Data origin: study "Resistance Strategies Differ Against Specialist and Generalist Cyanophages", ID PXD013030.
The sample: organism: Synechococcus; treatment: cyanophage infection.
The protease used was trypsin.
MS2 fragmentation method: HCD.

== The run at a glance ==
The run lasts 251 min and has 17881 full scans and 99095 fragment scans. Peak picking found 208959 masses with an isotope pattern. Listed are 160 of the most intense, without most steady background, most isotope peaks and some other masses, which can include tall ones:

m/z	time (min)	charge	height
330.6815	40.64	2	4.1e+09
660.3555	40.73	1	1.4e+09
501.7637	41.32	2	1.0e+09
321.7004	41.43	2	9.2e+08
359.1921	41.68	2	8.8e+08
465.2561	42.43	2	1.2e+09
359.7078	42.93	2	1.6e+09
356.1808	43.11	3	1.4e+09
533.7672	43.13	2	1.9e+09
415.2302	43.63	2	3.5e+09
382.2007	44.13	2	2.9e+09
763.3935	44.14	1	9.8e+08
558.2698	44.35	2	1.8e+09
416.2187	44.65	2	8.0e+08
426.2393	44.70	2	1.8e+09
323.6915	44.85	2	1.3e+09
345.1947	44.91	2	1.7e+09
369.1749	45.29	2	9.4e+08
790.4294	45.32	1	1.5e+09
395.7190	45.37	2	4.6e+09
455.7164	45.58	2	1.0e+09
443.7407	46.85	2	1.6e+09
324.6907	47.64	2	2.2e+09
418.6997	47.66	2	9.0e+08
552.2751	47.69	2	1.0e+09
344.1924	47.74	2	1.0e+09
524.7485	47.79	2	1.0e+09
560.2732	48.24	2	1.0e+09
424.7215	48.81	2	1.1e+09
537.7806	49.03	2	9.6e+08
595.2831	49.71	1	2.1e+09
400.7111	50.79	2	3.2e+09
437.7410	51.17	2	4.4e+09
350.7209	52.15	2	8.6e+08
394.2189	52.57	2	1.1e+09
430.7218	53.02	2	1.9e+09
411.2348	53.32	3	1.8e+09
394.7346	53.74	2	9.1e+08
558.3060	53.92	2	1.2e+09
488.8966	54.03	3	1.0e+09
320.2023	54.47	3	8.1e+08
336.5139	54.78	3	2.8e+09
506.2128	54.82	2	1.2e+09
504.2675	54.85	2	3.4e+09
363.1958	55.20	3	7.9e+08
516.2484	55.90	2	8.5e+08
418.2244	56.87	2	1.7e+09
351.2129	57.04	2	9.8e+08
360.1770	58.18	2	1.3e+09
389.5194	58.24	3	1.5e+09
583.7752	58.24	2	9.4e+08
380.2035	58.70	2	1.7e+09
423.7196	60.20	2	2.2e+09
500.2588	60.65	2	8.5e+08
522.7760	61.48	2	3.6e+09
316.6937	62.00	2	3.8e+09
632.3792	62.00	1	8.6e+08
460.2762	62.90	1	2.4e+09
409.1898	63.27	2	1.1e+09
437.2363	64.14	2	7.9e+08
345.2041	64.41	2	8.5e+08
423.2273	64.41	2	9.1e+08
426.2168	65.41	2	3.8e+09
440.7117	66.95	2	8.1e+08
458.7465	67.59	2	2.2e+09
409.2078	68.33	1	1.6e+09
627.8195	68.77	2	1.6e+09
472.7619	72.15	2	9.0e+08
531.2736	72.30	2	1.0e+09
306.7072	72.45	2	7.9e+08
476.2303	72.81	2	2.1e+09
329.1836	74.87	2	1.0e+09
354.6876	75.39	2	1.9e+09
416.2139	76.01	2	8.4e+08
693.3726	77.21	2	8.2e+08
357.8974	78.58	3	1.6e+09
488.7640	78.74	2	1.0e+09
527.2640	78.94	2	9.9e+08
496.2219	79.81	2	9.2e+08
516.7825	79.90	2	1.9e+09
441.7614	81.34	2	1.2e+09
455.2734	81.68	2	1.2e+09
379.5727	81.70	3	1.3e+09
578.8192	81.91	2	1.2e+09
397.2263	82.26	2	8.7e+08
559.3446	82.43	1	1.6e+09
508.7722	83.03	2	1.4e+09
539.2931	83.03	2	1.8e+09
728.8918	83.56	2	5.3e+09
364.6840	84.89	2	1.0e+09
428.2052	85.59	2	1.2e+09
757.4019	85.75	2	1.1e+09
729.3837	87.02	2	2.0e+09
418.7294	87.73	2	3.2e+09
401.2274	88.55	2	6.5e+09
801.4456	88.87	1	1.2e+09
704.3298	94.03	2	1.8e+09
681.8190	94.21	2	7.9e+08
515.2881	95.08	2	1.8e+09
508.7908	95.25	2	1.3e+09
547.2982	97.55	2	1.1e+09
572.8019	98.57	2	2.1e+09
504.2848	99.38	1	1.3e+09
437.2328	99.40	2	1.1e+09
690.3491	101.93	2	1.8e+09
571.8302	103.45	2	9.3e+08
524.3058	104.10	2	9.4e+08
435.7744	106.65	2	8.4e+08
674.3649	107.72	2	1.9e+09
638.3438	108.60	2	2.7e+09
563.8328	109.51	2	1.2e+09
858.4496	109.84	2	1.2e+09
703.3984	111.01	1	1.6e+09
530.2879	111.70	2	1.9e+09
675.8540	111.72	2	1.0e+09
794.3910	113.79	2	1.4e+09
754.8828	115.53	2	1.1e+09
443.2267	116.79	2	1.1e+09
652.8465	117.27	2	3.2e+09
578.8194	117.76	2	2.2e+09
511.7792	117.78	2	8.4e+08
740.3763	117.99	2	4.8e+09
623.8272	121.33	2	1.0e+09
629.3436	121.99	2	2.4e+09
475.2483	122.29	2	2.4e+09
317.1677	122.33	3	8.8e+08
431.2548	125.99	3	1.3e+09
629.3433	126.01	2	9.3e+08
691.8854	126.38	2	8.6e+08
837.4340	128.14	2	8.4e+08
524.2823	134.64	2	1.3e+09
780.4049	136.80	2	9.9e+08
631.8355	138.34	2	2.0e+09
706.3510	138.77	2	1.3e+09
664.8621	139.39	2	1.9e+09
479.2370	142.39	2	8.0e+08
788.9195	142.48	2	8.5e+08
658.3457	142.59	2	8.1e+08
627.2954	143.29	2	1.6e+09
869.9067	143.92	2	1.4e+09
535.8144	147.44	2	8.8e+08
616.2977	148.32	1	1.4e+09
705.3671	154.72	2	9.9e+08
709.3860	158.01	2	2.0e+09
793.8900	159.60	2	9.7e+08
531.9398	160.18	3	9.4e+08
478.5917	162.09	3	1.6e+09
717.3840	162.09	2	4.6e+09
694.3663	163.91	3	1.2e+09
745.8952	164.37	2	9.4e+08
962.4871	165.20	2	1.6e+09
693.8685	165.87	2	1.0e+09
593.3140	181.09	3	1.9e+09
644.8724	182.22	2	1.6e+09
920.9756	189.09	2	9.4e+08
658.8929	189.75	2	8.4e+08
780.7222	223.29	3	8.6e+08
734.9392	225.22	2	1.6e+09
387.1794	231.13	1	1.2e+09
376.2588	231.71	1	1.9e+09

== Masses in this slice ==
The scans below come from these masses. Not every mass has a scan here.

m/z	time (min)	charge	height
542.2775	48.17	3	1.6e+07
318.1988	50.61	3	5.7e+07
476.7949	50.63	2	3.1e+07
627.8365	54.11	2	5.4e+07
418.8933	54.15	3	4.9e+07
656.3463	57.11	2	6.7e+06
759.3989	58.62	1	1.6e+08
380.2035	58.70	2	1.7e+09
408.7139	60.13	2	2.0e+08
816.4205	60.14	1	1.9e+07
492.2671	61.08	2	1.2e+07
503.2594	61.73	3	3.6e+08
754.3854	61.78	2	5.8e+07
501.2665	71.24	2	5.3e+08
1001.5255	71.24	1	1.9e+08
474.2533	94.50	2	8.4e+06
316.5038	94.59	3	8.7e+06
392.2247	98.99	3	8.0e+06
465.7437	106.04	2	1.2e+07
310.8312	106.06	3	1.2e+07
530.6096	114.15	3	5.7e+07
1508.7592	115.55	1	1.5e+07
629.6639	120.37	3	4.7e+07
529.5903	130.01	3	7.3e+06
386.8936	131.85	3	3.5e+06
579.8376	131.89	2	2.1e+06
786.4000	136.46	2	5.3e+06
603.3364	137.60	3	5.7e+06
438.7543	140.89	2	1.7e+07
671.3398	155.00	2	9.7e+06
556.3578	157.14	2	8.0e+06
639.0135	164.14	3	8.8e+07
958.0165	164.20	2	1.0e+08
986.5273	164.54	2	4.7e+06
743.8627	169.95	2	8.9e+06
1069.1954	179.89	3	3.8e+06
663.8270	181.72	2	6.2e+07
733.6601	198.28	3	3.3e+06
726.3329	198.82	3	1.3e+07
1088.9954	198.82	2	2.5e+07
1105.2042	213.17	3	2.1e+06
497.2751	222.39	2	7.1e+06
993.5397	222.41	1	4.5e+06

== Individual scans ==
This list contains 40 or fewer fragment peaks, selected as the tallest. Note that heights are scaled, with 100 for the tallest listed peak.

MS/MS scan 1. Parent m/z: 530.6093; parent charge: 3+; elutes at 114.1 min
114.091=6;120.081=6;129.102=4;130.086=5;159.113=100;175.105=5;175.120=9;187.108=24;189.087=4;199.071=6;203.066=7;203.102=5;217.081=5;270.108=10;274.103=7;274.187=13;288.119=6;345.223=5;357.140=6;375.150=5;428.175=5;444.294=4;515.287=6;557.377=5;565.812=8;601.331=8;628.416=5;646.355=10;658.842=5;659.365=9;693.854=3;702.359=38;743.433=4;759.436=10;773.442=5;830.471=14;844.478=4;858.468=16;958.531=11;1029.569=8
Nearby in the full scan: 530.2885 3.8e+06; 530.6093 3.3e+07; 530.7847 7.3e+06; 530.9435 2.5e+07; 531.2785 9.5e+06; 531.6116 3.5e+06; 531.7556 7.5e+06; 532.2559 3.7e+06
Proposed peptides:
  SVSDATAQAIDKEVR | secure, 99%
Peak annotations:
159.11,a2
175.12,y1
187.11,b2
203.07,internal-SD
270.11,internal-DAT-H2O
274.10,internal-SDA
274.19,y2
288.12,internal-DAT
375.15,internal-SDAT
515.29,y9++
565.81,y10++
601.33,y11++
646.36,y5
658.84,y12++
702.36,y13++
759.44,y6
830.47,y7
958.53,y8
1029.57,y9

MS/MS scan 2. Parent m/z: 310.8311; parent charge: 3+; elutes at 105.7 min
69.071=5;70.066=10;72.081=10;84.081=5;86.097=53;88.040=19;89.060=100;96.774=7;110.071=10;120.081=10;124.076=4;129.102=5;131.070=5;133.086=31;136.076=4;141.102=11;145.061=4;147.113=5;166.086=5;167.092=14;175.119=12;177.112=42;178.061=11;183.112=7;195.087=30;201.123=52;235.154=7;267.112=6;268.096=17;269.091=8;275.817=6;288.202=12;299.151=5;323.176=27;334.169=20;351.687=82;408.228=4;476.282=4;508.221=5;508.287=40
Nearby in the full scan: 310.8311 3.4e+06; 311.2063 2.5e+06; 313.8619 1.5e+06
Proposed peptides:
  DLGFSHVR | probable, 95%
Peak annotations:
72.08,Imm-V
86.10,Imm-L/I
88.04,a1
110.07,Imm-H
120.08,Imm-F
175.12,y1
201.12,a2
323.18,y5++
351.69,y6++
408.23,y7++

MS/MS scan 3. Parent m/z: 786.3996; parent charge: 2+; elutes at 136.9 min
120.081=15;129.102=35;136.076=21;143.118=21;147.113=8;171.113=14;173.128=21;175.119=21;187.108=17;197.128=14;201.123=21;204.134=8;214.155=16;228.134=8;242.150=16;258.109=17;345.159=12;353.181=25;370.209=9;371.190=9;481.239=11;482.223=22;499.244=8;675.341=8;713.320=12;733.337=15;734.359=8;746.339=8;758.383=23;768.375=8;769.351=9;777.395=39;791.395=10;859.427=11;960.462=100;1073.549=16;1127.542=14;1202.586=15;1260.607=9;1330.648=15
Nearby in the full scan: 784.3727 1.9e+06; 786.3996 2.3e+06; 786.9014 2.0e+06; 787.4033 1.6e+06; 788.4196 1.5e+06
Proposed peptides:
  QLQELPEEELTSR | secure, 99%
Peak annotations:
175.12,y1
214.16,a2
242.15,b2
258.11,internal-QE
353.18,b3-NH3
370.21,b3
371.19,internal-LQE
481.24,b4-H2O
482.22,b4-NH3
734.36,y6
777.40,p-H2O++
960.46,y8
1073.55,y9
1202.59,y10
1330.65,y11

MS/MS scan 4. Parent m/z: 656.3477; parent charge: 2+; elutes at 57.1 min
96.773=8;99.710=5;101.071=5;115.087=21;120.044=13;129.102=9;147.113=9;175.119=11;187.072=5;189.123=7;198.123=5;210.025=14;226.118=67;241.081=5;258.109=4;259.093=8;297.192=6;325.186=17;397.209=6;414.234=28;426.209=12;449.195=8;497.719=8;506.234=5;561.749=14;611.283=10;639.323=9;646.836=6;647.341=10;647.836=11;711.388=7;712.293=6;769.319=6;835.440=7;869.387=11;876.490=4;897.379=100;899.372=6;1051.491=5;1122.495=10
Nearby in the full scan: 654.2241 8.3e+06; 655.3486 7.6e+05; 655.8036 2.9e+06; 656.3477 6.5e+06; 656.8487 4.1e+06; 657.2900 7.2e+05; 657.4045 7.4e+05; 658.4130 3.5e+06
Proposed peptides: no reliable match

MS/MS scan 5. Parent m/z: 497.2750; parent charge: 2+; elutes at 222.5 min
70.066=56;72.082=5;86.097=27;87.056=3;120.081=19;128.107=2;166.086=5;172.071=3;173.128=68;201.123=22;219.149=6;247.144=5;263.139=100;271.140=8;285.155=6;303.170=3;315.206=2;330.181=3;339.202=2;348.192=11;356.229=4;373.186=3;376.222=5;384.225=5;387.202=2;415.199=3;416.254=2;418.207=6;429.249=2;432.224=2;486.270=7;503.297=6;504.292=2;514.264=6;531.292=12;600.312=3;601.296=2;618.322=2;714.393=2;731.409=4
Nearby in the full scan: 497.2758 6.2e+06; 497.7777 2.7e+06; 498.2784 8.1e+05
Proposed peptides:
  SIFVGNLPF | secure, 99%
Peak annotations:
70.07,Imm-P
72.08,Imm-V
86.10,Imm-L/I
87.06,Imm-N
120.08,Imm-F
166.09,y1
172.07,internal-GN
173.13,a2
201.12,b2
219.15,internal-FV-CO
247.14,internal-FV
263.14,y2
271.14,internal-VGN
285.16,internal-GNL
330.18,b3-H2O
348.19,b3
376.22,y3
384.23,internal-VGNL
418.21,internal-FVGN
429.25,b4-H2O
486.27,b5-H2O
600.31,b6-H2O
601.30,b6-NH3
618.32,b6
731.41,b7

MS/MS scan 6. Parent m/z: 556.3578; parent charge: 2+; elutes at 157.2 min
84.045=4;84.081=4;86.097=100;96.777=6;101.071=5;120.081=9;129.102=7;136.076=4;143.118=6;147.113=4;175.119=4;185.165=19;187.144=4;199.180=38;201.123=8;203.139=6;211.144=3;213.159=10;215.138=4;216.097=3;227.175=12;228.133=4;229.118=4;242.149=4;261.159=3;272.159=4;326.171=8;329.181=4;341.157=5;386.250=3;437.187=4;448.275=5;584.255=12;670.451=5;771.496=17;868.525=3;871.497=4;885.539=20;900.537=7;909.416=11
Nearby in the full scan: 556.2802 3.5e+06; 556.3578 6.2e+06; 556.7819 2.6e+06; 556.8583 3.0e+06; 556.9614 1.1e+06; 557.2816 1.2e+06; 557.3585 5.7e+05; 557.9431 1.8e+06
Proposed peptides:
  LLNTLPTVLK | probable, 90%
Peak annotations:
84.08,Imm-K-NH3
86.10,Imm-L/I
129.10,y1-H2O
147.11,y1
185.17,internal-VL-CO
187.14,internal-TL-CO
199.18,a2
201.12,internal-TV
211.14,internal-LP
213.16,internal-VL
215.14,internal-TL
216.10,internal-NT
227.18,b2
228.13,internal-LN
329.18,internal-LNT
386.25,y7++
670.45,y6
771.50,y7
885.54,y8

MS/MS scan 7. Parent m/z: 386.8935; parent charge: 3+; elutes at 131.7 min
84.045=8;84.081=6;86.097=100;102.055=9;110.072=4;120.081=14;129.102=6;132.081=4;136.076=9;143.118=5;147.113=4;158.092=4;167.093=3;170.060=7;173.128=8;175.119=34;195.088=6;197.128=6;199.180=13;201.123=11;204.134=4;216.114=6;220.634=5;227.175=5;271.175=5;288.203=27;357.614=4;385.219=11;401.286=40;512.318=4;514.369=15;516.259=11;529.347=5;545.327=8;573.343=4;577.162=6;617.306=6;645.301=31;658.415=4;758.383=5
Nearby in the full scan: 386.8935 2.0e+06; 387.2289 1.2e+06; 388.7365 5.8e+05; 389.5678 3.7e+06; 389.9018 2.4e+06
Proposed peptides:
  LRDMEIILR | secure, 99%
Peak annotations:
84.05,Imm-E-H2O
86.10,Imm-L/I
102.06,Imm-E
158.09,y1-NH3
175.12,y1
199.18,internal-II-CO
227.18,internal-II
271.18,y2-NH3
288.20,y2
385.22,b3
401.29,y3
514.37,y4
516.26,b4
617.31,a5
645.30,b5
758.38,b6

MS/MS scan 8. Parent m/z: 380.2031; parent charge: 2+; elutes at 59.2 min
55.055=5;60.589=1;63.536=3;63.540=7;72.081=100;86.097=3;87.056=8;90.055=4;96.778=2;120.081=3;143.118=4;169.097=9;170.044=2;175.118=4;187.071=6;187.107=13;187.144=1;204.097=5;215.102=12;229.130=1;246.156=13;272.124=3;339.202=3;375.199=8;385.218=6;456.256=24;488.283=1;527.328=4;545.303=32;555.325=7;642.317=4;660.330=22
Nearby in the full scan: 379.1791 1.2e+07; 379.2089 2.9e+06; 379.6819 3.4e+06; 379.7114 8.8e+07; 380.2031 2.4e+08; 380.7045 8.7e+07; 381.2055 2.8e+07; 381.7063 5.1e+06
Proposed peptides:
  VDGLEAR | secure, 99%
Peak annotations:
72.08,Imm-V
86.10,Imm-L/I
175.12,y1
187.11,a2
215.10,b2
229.13,y2-NH3
246.16,y2
272.12,b3
375.20,y3
488.28,y4
545.30,y5
642.32,y6-H2O
660.33,y6

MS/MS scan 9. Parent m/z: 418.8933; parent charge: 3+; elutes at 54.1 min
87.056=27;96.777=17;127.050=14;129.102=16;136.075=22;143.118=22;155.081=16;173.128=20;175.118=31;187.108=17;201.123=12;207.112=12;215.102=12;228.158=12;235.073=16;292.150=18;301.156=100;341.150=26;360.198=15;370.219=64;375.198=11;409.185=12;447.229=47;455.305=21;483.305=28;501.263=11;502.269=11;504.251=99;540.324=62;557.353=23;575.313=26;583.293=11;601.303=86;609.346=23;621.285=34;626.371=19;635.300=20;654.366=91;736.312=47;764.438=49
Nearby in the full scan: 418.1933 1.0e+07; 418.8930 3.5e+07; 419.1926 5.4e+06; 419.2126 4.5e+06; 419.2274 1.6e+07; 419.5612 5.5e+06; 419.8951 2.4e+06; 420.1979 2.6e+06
Proposed peptides:
  RVNIGNPGSGQR | secure, 99%
Peak annotations:
87.06,Imm-N
155.08,internal-PG
175.12,y1
292.15,y6-H2O++
301.16,y6++
360.20,y3
370.22,b3
447.23,y4
455.31,a4
483.31,b4
504.25,y5
540.32,b5
583.29,y6-H2O
601.30,y6
626.37,a6
654.37,b6

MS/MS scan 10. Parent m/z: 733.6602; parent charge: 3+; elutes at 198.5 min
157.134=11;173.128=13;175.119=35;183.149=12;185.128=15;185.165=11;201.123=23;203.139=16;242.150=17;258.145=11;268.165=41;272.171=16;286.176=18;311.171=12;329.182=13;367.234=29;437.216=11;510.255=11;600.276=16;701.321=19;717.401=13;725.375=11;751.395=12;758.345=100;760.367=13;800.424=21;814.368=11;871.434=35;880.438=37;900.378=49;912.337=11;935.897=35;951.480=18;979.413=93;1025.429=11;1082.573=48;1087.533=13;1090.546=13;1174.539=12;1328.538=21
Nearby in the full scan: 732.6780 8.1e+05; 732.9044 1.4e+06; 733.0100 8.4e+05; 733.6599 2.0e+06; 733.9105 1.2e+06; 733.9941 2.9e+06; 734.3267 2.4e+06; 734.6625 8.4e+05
Proposed peptides:
  AGISAGDC(cam)ASLSSEIGTYFDR plus a sodium ion in place of a proton (+21.982 Da), site not determined | probable, 90%
Peak annotations:
173.13,internal-IS-CO
175.12,y1
201.12,internal-IS
242.15,b3
258.15,internal-GIS
311.17,b4-H2O
329.18,b4
437.22,y3
600.28,y4
701.32,y5
758.35,y6
871.43,y7
900.38,y16++
935.90,y17++
979.41,y18++
1025.43,b11
1174.54,y10
1328.54,b14

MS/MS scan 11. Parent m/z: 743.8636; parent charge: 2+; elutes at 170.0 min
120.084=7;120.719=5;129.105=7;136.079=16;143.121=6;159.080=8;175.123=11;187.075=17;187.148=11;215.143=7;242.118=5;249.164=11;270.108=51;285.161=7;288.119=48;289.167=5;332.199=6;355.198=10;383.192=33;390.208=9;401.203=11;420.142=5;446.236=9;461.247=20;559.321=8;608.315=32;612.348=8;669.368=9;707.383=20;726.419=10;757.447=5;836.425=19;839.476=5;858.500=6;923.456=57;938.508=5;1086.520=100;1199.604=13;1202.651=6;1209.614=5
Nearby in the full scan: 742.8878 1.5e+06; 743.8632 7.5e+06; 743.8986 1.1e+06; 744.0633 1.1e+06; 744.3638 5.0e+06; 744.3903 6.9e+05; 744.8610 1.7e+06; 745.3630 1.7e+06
Proposed peptides:
  DATIYSEVFATNR | secure, 99%
Peak annotations:
270.11,b3-H2O
288.12,b3
383.19,b4-H2O
390.21,y3
401.20,b4
461.25,y4
608.32,y5
707.38,y6
836.43,y7
923.46,y8
1086.52,y9
1199.60,y10

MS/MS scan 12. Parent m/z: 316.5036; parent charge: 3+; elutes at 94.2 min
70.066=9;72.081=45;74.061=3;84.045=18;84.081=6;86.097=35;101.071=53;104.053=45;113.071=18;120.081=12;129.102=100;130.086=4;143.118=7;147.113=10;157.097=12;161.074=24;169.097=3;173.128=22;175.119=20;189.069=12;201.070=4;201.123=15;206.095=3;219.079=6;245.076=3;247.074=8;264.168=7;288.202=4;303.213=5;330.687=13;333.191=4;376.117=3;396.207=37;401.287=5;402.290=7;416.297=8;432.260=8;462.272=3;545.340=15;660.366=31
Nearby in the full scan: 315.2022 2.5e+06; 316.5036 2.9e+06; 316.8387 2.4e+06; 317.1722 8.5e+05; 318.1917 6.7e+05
Proposed peptides:
  GVMDELKR | secure, 99%
Peak annotations:
72.08,Imm-V
84.05,Imm-E-H2O
84.08,Imm-K-NH3
86.10,Imm-L/I
104.05,Imm-M
129.10,a2
157.10,b2
175.12,y1
219.08,internal-MD-CO
245.08,internal-DE
247.07,internal-MD
264.17,y4-H2O++
303.21,y2
330.69,y5++
376.12,internal-MDE
396.21,y6++
416.30,y3
545.34,y4
660.37,y5

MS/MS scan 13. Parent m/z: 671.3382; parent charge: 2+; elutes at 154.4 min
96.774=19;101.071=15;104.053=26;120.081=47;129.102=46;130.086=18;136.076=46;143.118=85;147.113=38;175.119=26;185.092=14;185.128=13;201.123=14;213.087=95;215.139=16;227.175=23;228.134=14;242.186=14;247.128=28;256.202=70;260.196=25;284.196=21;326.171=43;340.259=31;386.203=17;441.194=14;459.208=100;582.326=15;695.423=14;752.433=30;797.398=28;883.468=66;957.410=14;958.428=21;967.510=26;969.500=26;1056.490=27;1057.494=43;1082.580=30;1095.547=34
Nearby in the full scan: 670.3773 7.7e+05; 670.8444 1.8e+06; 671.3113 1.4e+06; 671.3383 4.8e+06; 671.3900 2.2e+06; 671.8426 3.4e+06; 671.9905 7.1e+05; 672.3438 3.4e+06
Proposed peptides:
  KAE(cam)PVLGMPDLD | outside chance, 30%
  none of these | favoured, 70%
Peak annotations:
104.05,Imm-M
247.13,y2
326.17,internal-PDL
386.20,b3
441.19,y4-H2O
459.21,y4
582.33,b5
752.43,b7
883.47,b8
1095.55,b10

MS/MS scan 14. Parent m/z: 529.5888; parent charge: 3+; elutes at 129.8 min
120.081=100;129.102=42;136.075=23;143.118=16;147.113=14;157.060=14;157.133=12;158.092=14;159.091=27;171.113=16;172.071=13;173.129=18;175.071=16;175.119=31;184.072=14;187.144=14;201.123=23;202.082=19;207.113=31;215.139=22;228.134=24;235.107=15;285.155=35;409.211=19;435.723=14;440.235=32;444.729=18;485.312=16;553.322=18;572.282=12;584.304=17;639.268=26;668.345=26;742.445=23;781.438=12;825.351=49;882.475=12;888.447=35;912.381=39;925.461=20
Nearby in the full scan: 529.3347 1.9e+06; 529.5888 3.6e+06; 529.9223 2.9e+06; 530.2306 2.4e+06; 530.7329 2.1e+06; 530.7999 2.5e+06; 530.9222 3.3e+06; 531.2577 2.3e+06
Proposed peptides:
  DSQLC(cam)TTLDLGAHR | secure, 99%
Peak annotations:
158.09,y1-NH3
175.07,a2
175.12,y1
440.24,y4
553.32,y5
572.28,y10++
668.35,y6
781.44,y7
882.48,y8

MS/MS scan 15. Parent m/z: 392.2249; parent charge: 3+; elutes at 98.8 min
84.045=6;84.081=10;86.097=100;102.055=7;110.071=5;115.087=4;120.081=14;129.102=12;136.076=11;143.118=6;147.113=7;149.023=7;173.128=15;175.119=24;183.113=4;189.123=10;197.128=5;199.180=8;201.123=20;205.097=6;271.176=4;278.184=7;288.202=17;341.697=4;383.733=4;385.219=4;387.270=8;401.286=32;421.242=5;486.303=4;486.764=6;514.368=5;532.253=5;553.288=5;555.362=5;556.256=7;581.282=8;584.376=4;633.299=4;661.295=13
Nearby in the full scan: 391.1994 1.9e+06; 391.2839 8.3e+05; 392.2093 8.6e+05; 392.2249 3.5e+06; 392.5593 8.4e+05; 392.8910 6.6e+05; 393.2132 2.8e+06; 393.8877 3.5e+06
Relative to scan 7, the neutral mass is about 15.99 Da heavier. Recurring here: scan 7's b3, y1, y2, y3 and y4. Moved by the same mass: that scan's b4 to 532.25, b5 to 661.30.
Proposed peptides:
  LRDM(ox)EIILR | secure, 99%
Peak annotations:
84.05,Imm-E-H2O
86.10,Imm-L/I
102.06,Imm-E
175.12,y1
271.18,y2-NH3
288.20,y2
385.22,b3
401.29,y3
514.37,y4
532.25,b4
633.30,a5
661.30,b5

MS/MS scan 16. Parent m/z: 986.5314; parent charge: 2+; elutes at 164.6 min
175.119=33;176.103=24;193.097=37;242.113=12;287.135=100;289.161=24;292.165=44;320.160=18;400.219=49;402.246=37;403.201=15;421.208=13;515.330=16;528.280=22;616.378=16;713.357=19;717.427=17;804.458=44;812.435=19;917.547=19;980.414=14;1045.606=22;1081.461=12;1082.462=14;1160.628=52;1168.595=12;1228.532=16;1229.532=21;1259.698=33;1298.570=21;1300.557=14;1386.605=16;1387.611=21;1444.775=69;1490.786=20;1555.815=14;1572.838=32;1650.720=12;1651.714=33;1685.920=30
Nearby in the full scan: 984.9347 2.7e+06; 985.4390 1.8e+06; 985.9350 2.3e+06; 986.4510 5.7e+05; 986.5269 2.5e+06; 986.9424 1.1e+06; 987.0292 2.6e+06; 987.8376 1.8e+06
Proposed peptides:
  (cam)-TQLQGQVDQLSTTIINR | favoured, 65%
  none of these | outside chance, 35%
Peak annotations:
175.12,y1
287.14,b2
289.16,y2
400.22,b3
402.25,y3
515.33,y4
528.28,b4
616.38,y5
713.36,b6
717.43,y6
804.46,y7
812.44,b7
917.55,y8
1045.61,y9
1160.63,y10
1168.60,b10
1259.70,y11
1444.78,y13
1555.82,y14-NH3
1572.84,y14
1685.92,y15

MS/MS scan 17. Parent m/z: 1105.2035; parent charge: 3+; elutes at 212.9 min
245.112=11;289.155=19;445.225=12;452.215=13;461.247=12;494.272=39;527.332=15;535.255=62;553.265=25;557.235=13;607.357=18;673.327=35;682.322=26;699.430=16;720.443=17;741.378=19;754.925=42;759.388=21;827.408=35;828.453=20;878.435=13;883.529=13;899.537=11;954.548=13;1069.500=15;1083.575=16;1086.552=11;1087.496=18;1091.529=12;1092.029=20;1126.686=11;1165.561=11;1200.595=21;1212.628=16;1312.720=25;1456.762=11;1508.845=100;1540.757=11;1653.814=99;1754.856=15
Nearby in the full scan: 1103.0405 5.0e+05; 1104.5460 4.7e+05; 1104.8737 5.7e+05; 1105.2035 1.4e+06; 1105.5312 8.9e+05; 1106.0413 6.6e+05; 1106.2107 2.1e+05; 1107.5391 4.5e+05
Proposed peptides:
  TLVGTTDAPC(cam)AIDAATTPTNEEEAYLLGYVR via the M+1 peak | probable, 90%
Peak annotations:
494.27,y4
557.24,internal-PC(cam)AID
607.36,y5
720.44,y6
741.38,b8-H2O
759.39,b8
827.41,y14++
954.55,y8
1069.50,b11-H2O
1083.58,y9
1087.50,b11
1200.60,b12
1212.63,y10
1653.81,y14
1754.86,y15

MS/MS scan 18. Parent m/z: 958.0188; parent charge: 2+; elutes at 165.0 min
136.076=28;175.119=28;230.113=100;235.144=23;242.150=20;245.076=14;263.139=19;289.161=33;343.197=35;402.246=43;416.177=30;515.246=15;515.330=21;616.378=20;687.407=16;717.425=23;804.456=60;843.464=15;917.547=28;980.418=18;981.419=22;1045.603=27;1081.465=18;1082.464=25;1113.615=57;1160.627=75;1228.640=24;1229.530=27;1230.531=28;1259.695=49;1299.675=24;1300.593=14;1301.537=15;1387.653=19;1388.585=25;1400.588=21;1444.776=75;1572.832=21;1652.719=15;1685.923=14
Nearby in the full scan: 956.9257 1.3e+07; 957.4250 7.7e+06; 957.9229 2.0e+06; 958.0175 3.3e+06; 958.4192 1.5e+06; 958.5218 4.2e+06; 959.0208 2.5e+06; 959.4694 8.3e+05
Proposed peptides:
  TQLQGQVDQLSTTIINR | secure, 99%
Peak annotations:
175.12,y1
230.11,b2
242.15,internal-QL
289.16,y2
343.20,b3
402.25,y3
515.33,y4
616.38,y5
717.43,y6
804.46,y7
843.46,y15++
917.55,y8
1045.60,y9
1160.63,y10
1259.70,y11
1444.78,y13
1572.83,y14
1685.92,y15
Probable co-eluting peptide: DEASGSAADPESIGIELAGK (2+, m/z 958.96): b2 245.08, y7 687.41, y11 1113.62, y12 1228.64, y13 1299.68

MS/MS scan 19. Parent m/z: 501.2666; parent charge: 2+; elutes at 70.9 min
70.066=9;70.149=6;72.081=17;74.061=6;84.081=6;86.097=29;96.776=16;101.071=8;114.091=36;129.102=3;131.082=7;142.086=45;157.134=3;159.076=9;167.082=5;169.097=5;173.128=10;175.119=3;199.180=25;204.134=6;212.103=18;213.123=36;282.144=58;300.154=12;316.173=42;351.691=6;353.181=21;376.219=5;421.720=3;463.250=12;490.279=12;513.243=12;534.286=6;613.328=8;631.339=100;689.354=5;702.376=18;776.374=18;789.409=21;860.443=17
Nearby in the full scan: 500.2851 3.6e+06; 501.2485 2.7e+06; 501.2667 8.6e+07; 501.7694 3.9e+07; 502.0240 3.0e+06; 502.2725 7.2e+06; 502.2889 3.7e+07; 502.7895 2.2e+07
Proposed peptides:
  (ac)-VASAPASAGTK | secure, 99%
Peak annotations:
70.07,Imm-P
72.08,Imm-V
74.06,Imm-T
84.08,Imm-K-NH3
114.09,a1
129.10,y1-H2O
131.08,internal-AS-CO
142.09,b1
159.08,internal-AS
169.10,internal-AP
213.12,b2
282.14,b3-H2O
300.15,b3
316.17,y7++
351.69,y8++
353.18,b4-H2O
376.22,y4
421.72,y10-H2O++
463.25,y5
534.29,y6
613.33,y7-H2O
631.34,y7
702.38,y8
789.41,y9
860.44,y10

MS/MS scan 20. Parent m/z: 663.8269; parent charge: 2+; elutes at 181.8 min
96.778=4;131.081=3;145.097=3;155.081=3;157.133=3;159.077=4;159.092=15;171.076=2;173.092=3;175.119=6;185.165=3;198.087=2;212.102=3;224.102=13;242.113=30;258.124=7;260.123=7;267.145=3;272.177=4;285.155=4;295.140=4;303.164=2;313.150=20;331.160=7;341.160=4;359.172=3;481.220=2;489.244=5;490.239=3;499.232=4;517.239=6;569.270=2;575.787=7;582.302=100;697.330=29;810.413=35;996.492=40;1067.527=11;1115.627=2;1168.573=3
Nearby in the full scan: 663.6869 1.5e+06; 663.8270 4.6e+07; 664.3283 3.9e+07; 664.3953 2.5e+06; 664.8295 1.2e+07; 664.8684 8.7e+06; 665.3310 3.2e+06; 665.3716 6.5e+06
Proposed peptides:
  ASTAWIDPFYR | secure, 99%
Peak annotations:
131.08,a2
145.10,internal-TA-CO
155.08,internal-TA-H2O
159.08,b2
159.09,Imm-W
173.09,internal-TA
175.12,y1
242.11,b3-H2O
258.12,internal-AW
260.12,b3
303.16,a4
313.15,b4-H2O
331.16,b4
341.16,internal-TAW-H2O
359.17,internal-TAW
489.24,a5
490.24,y7-NH3++
499.23,b5-H2O
517.24,b5
575.79,y9-H2O++
582.30,y4
697.33,y5
810.41,y6
996.49,y7
1067.53,y8
1168.57,y9

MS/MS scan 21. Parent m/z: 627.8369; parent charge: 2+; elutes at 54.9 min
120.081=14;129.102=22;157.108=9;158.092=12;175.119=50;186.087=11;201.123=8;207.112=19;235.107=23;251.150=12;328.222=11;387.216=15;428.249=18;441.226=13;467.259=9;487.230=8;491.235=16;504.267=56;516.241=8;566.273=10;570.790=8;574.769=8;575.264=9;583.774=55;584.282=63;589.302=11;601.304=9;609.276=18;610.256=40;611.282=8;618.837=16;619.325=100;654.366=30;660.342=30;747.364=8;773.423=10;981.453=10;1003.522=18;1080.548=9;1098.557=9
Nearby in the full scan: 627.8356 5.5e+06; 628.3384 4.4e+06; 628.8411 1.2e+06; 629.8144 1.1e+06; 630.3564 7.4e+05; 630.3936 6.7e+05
The same neutral mass as scan 9, in a different charge state. Shared peaks include scan 9's b6, y1 and y6.
Proposed peptides:
  RVNIGNPGSGQR | probable, 90%
Peak annotations:
157.11,y1-H2O
158.09,y1-NH3
175.12,y1
584.28,y6-NH3
601.30,y6
619.33,p-NH3++
654.37,b6
1080.55,b11
1098.56,y11

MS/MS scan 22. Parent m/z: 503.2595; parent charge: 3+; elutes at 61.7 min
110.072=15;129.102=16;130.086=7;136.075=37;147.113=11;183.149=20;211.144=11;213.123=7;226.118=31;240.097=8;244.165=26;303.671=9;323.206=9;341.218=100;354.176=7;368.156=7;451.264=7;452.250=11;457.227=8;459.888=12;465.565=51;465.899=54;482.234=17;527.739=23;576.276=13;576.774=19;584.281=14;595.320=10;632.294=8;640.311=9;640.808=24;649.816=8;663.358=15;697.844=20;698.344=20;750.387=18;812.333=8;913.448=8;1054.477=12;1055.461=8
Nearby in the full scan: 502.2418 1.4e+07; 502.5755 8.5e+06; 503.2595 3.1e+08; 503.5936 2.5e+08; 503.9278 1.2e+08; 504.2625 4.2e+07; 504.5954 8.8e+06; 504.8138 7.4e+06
Proposed peptides:
  LPQQQYSGHQPPK | secure, 99%
Peak annotations:
110.07,Imm-H
129.10,y1-H2O
130.09,y1-NH3
136.08,Imm-Y
147.11,y1
183.15,a2
211.14,b2
226.12,internal-PQ
244.17,y2
303.67,y5++
323.21,y3-H2O
341.22,y3
354.18,internal-PQQ
451.26,y4-H2O
452.25,y4-NH3
457.23,y8++
465.57,y12+++
465.90,y12+++ isotope
482.23,internal-PQQQ
576.28,y10-H2O++
576.77,y10-NH3++
584.28,b10++
595.32,b5
640.31,y11-H2O++
640.81,y11-NH3++
663.36,y6
697.84,y12++
698.34,y12++ isotope
750.39,y7
913.45,y8

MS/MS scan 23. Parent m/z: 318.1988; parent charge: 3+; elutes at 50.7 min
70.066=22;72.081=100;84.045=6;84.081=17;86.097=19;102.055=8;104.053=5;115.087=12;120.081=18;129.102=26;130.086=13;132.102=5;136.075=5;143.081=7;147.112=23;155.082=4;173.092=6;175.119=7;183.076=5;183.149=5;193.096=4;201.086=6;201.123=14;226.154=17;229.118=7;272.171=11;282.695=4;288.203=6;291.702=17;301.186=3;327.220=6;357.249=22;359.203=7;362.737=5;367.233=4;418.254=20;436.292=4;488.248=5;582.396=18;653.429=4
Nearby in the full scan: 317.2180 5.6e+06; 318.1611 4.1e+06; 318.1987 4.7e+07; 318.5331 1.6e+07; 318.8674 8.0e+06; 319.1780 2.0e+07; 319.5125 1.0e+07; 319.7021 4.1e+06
Proposed peptides:
  VEAAPKPIK | secure, 99%
Peak annotations:
70.07,Imm-P
72.08,Imm-V
84.05,Imm-E-H2O
84.08,Imm-K-NH3
86.10,Imm-L/I
102.06,Imm-E
115.09,internal-AA-CO
129.10,y1-H2O
130.09,y1-NH3
143.08,internal-AA
147.11,y1
173.09,internal-EA-CO
183.08,internal-EA-H2O
201.09,internal-EA
201.12,a2
226.15,internal-PK
229.12,b2
291.70,y5++
327.22,y6++
357.25,y3
362.74,y7++
418.25,y8-H2O++
436.29,internal-PKPI
582.40,y5
653.43,y6

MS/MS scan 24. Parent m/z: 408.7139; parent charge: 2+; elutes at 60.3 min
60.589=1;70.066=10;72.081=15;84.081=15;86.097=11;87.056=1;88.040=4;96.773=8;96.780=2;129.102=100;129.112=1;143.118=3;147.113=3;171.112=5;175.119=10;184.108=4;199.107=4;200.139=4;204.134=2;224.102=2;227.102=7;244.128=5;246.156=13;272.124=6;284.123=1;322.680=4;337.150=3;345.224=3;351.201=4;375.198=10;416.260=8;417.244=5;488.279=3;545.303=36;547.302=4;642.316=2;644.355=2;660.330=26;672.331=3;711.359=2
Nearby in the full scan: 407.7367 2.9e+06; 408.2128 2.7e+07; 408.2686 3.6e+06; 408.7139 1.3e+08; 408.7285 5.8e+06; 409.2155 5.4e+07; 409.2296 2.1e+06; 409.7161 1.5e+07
Against scan 8, this peptide measures about 57.02 Da heavier. Recurring here: that scan's y1, y2, y3, y4, y5 and y6. Shifted by that mass: that scan's b2 to 272.12.
Proposed peptides:
  (cam)-VDGLEAR | probable, 85%
  none of these | outside chance, 15%
Peak annotations:
72.08,Imm-V
86.10,Imm-L/I
88.04,Imm-D
129.10,a1
129.11,Imm-R
143.12,internal-GL-CO
171.11,internal-GL
175.12,y1
244.13,a2
246.16,y2
272.12,b2
375.20,y3
488.28,y4
545.30,y5
660.33,y6

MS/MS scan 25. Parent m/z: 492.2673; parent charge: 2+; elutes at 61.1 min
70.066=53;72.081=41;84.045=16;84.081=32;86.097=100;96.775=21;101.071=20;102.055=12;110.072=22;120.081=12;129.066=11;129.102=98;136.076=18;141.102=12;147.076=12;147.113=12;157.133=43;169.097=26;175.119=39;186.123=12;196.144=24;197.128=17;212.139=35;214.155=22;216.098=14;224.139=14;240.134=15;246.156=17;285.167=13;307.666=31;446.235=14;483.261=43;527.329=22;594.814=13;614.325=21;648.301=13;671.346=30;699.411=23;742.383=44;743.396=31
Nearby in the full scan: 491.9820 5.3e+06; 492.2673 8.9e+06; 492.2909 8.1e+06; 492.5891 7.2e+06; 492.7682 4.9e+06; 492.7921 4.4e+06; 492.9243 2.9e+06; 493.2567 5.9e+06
Proposed peptides:
  QLAGPAAEAR | secure, 99%
Peak annotations:
70.07,Imm-P
84.05,Imm-E-H2O
86.10,Imm-L/I
101.07,a1
102.06,Imm-E
129.07,internal-AG
141.10,internal-PA-CO
169.10,internal-PA
175.12,y1
214.16,a2
224.14,b2-H2O
240.13,internal-PAA
246.16,y2
307.67,y6++
446.24,y4
483.26,p-H2O++
614.33,y6
671.35,y7
742.38,y8

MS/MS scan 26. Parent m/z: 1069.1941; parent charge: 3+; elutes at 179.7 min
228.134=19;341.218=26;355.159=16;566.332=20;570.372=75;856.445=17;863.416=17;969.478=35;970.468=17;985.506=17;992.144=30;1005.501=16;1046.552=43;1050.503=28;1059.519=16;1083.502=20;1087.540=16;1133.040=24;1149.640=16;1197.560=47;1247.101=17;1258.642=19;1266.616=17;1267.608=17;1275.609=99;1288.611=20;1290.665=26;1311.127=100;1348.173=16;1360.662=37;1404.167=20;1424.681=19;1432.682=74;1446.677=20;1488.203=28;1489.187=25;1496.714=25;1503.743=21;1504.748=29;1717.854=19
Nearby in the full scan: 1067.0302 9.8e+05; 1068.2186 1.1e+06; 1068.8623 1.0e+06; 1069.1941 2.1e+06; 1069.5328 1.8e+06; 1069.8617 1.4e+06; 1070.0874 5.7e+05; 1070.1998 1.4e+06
Proposed peptides:
  LVQGSVAGVEVEFLNSEGTSTDENGDPIRGK via the M+1 peak | probable, 90%
Peak annotations:
228.13,internal-VQ
341.22,b3
566.33,b6-H2O
570.37,y5
985.51,y9
1083.50,y20++
1133.04,y21++
1197.56,y22++
1247.10,y23++
1266.62,y24-H2O++
1275.61,y24++
1288.61,y12
1311.13,y25++
1360.66,y26++
1404.17,y27++
1432.68,y28++
1446.68,y14
1488.20,y29-NH3++
1496.71,y29++

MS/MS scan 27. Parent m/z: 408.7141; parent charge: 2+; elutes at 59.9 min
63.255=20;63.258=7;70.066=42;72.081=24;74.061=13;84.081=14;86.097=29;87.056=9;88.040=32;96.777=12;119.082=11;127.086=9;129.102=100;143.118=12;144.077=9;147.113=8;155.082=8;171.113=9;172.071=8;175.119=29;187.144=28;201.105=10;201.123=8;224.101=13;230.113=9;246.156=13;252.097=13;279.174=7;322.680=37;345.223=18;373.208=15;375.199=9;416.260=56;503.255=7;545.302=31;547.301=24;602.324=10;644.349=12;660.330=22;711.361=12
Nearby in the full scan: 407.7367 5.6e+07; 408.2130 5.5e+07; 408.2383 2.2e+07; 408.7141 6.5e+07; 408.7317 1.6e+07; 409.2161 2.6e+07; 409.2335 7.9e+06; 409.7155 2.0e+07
Same precursor as scan 24 and at about the same time. Shared peaks include scan 24's y1, y2, y3, y5 and y6.
Proposed peptides:
  (cam)-VDGLEAR | favoured, 75%
  none of these | outside chance, 25%
Peak annotations:
72.08,Imm-V
86.10,Imm-L/I
88.04,Imm-D
129.10,a1
175.12,y1
246.16,y2
375.20,y3
545.30,y5
660.33,y6

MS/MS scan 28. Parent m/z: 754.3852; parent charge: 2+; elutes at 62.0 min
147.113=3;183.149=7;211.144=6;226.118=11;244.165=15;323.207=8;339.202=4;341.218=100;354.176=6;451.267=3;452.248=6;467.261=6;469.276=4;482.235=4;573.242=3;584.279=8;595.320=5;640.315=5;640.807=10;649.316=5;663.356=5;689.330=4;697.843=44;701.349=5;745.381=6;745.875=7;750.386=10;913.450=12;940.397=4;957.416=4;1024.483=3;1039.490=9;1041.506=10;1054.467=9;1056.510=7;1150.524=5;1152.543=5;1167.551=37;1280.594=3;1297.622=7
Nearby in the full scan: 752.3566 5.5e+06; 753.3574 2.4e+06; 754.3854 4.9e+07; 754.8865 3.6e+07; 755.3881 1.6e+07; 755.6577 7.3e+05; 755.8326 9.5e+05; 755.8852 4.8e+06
The same neutral mass as scan 22, in a different charge state and at about the same time. Shared peaks include scan 22's b10++, y1, y2, y3, y6, y7, y8 and y12++.
Proposed peptides:
  LPQQQYSGHQPPK | secure, 99%
Peak annotations:
147.11,y1
183.15,a2
211.14,b2
226.12,internal-PQ
244.17,y2
323.21,y3-H2O
339.20,b3
341.22,y3
354.18,internal-PQQ
451.27,y4-H2O
452.25,y4-NH3
467.26,b4
469.28,y4
482.24,internal-PQQQ
584.28,b10++
595.32,b5
640.32,y11-H2O++
640.81,y11-NH3++
649.32,y11++
663.36,y6
689.33,y12-NH3++
697.84,y12++
745.38,p-H2O++
745.88,p-NH3++
750.39,y7
913.45,y8
1024.48,y9-NH3
1039.49,b9
1041.51,y9
1150.52,b10-NH3
1152.54,y10-NH3
1167.55,b10
1280.59,y11-NH3
1297.62,y11

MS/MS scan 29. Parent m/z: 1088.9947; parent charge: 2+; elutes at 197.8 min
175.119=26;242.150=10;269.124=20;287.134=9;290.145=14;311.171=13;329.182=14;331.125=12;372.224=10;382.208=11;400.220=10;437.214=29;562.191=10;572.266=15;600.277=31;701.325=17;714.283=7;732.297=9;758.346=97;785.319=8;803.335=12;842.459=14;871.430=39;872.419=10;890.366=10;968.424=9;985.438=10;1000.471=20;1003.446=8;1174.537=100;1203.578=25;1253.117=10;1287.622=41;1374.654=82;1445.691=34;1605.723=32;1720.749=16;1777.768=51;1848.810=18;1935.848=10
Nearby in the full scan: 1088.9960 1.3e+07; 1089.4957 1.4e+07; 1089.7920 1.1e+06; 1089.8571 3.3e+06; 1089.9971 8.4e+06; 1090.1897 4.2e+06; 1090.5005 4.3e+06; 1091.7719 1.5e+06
Relative to scan 10, this peptide measures about 21.98 Da lighter. Recurring here: that scan's b4, y1, y3, y4, y5, y6, y7 and y10. Shifted by that mass, divided by the ion's charge: scan 10's b11 to 1003.45, y18++ to 968.42.
Proposed peptides:
  AGISAGDC(cam)ASLSSEIGTYFDR | secure, 99%
Peak annotations:
175.12,y1
242.15,b3
290.15,y2
311.17,b4-H2O
329.18,b4
331.13,internal-SAGD
372.22,a5
382.21,b5-H2O
400.22,b5
437.21,y3
572.27,b7
600.28,y4
701.33,y5
714.28,b8-H2O
732.30,b8
758.35,y6
785.32,b9-H2O
803.34,b9
871.43,y7
890.37,b10
968.42,y18++
985.44,b11-H2O
1000.47,y8
1003.45,b11
1174.54,y10
1287.62,y11
1374.65,y12
1445.69,y13
1605.72,y14
1720.75,y15
1777.77,y16
1848.81,y17
1935.85,y18

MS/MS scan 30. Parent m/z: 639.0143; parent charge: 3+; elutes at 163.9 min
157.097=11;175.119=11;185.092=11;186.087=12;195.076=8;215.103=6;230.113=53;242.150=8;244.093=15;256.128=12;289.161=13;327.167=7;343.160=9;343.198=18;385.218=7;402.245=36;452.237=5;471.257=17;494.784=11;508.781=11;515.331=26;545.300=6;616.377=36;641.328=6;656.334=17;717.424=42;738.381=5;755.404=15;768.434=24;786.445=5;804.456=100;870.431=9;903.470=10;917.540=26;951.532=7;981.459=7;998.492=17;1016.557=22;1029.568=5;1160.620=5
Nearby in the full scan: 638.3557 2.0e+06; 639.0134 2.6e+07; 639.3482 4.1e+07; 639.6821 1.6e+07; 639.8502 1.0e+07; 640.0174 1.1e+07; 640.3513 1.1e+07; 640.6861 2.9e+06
The same neutral mass as scan 18, at another charge. The peaks in common include that scan's y2, y3, y4, y5, y6, y7, y8 and y10.
Proposed peptides:
  TQLQGQVDQLSTTIINR | secure, 99%
Peak annotations:
175.12,y1
186.09,internal-QG
215.10,internal-VD
230.11,b2
242.15,internal-QL
244.09,internal-DQ
289.16,y2
343.16,internal-QVD
343.20,b3
385.22,y3-NH3
402.25,y3
471.26,b4
515.33,y4
616.38,y5
656.33,b6
717.42,y6
738.38,b7-NH3
755.40,b7
786.45,y7-H2O
804.46,y7
870.43,b8
917.54,y8
981.46,b9-NH3
998.49,b9
1160.62,y10

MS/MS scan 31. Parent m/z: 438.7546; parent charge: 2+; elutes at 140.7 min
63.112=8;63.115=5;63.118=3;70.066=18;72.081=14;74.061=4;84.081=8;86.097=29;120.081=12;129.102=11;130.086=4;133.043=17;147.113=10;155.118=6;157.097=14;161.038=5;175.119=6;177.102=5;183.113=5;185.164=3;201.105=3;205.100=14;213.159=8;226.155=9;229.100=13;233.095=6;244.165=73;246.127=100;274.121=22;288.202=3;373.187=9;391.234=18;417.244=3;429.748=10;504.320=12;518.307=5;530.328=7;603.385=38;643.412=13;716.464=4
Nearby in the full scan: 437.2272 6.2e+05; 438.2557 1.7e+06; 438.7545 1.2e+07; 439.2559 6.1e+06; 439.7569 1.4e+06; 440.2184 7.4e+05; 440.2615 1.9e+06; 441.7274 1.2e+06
Proposed peptides:
  C(cam)IVLFPK | secure, 99%
Peak annotations:
70.07,Imm-P
72.08,Imm-V
84.08,Imm-K-NH3
86.10,Imm-L/I
120.08,Imm-F
129.10,y1-H2O
130.09,y1-NH3
133.04,a1
147.11,y1
185.16,internal-IV-CO
213.16,internal-IV
226.16,y2-H2O
244.17,y2
246.13,a2
274.12,b2
373.19,b3
391.23,y3
429.75,p-H2O++
504.32,y4
603.39,y5
716.46,y6

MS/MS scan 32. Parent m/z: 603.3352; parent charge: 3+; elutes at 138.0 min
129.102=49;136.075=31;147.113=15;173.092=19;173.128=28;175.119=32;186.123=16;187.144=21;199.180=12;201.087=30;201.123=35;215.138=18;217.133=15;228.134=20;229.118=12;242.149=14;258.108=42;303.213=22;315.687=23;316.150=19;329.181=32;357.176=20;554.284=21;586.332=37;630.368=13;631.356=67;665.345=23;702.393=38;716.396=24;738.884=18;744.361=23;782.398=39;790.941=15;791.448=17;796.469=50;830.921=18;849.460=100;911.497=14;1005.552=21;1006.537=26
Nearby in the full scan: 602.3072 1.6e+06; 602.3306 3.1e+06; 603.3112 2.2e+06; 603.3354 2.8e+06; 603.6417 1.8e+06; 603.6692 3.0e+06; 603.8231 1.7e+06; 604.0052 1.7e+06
Proposed peptides:
  VQSEVIQIDPLPADKR | probable, 90%
Peak annotations:
175.12,y1
228.13,b2
303.21,y2
586.33,y5
790.94,y14++
791.45,y14++ isotope
796.47,y7
911.50,y8

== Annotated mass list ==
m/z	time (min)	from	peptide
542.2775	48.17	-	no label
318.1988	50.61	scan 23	VEAAPKPIK
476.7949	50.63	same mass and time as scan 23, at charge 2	VEAAPKPIK
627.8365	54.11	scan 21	RVNIGNPGSGQR
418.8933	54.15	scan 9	RVNIGNPGSGQR
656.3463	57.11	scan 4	no label
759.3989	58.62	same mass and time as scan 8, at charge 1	VDGLEAR
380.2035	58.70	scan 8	VDGLEAR
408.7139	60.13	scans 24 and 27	(cam)-VDGLEAR
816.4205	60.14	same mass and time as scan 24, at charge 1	(cam)-VDGLEAR
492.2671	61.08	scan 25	QLAGPAAEAR
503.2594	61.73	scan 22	LPQQQYSGHQPPK
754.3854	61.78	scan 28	LPQQQYSGHQPPK
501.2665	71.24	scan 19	(ac)-VASAPASAGTK
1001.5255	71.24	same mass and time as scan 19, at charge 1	(ac)-VASAPASAGTK
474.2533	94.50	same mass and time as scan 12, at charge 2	GVMDELKR
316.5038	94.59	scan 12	GVMDELKR
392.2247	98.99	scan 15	LRDM(ox)EIILR
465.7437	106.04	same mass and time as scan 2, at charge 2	DLGFSHVR
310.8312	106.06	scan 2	DLGFSHVR
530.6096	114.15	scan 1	SVSDATAQAIDKEVR
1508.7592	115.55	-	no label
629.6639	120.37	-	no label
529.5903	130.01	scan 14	DSQLC(cam)TTLDLGAHR
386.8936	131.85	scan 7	LRDMEIILR
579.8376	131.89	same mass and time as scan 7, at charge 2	LRDMEIILR
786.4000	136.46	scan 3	QLQELPEEELTSR
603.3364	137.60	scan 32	VQSEVIQIDPLPADKR
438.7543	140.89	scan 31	C(cam)IVLFPK
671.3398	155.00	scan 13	KAE(cam)PVLGMPDLD (only a guess)
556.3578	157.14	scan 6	LLNTLPTVLK
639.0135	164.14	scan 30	TQLQGQVDQLSTTIINR
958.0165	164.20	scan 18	TQLQGQVDQLSTTIINR
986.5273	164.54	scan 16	(cam)-TQLQGQVDQLSTTIINR (uncertain)
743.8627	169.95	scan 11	DATIYSEVFATNR
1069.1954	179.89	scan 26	LVQGSVAGVEVEFLNSEGTSTDENGDPIRGK via the M+1 peak
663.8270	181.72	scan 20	ASTAWIDPFYR
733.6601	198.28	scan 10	AGISAGDC(cam)ASLSSEIGTYFDR with a sodium ion in place of a proton (+21.982 Da); the site is not settled
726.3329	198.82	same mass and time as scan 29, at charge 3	AGISAGDC(cam)ASLSSEIGTYFDR
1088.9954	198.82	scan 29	AGISAGDC(cam)ASLSSEIGTYFDR
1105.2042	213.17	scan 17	TLVGTTDAPC(cam)AIDAATTPTNEEEAYLLGYVR via the M+1 peak
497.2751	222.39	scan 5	SIFVGNLPF
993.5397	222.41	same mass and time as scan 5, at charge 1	SIFVGNLPF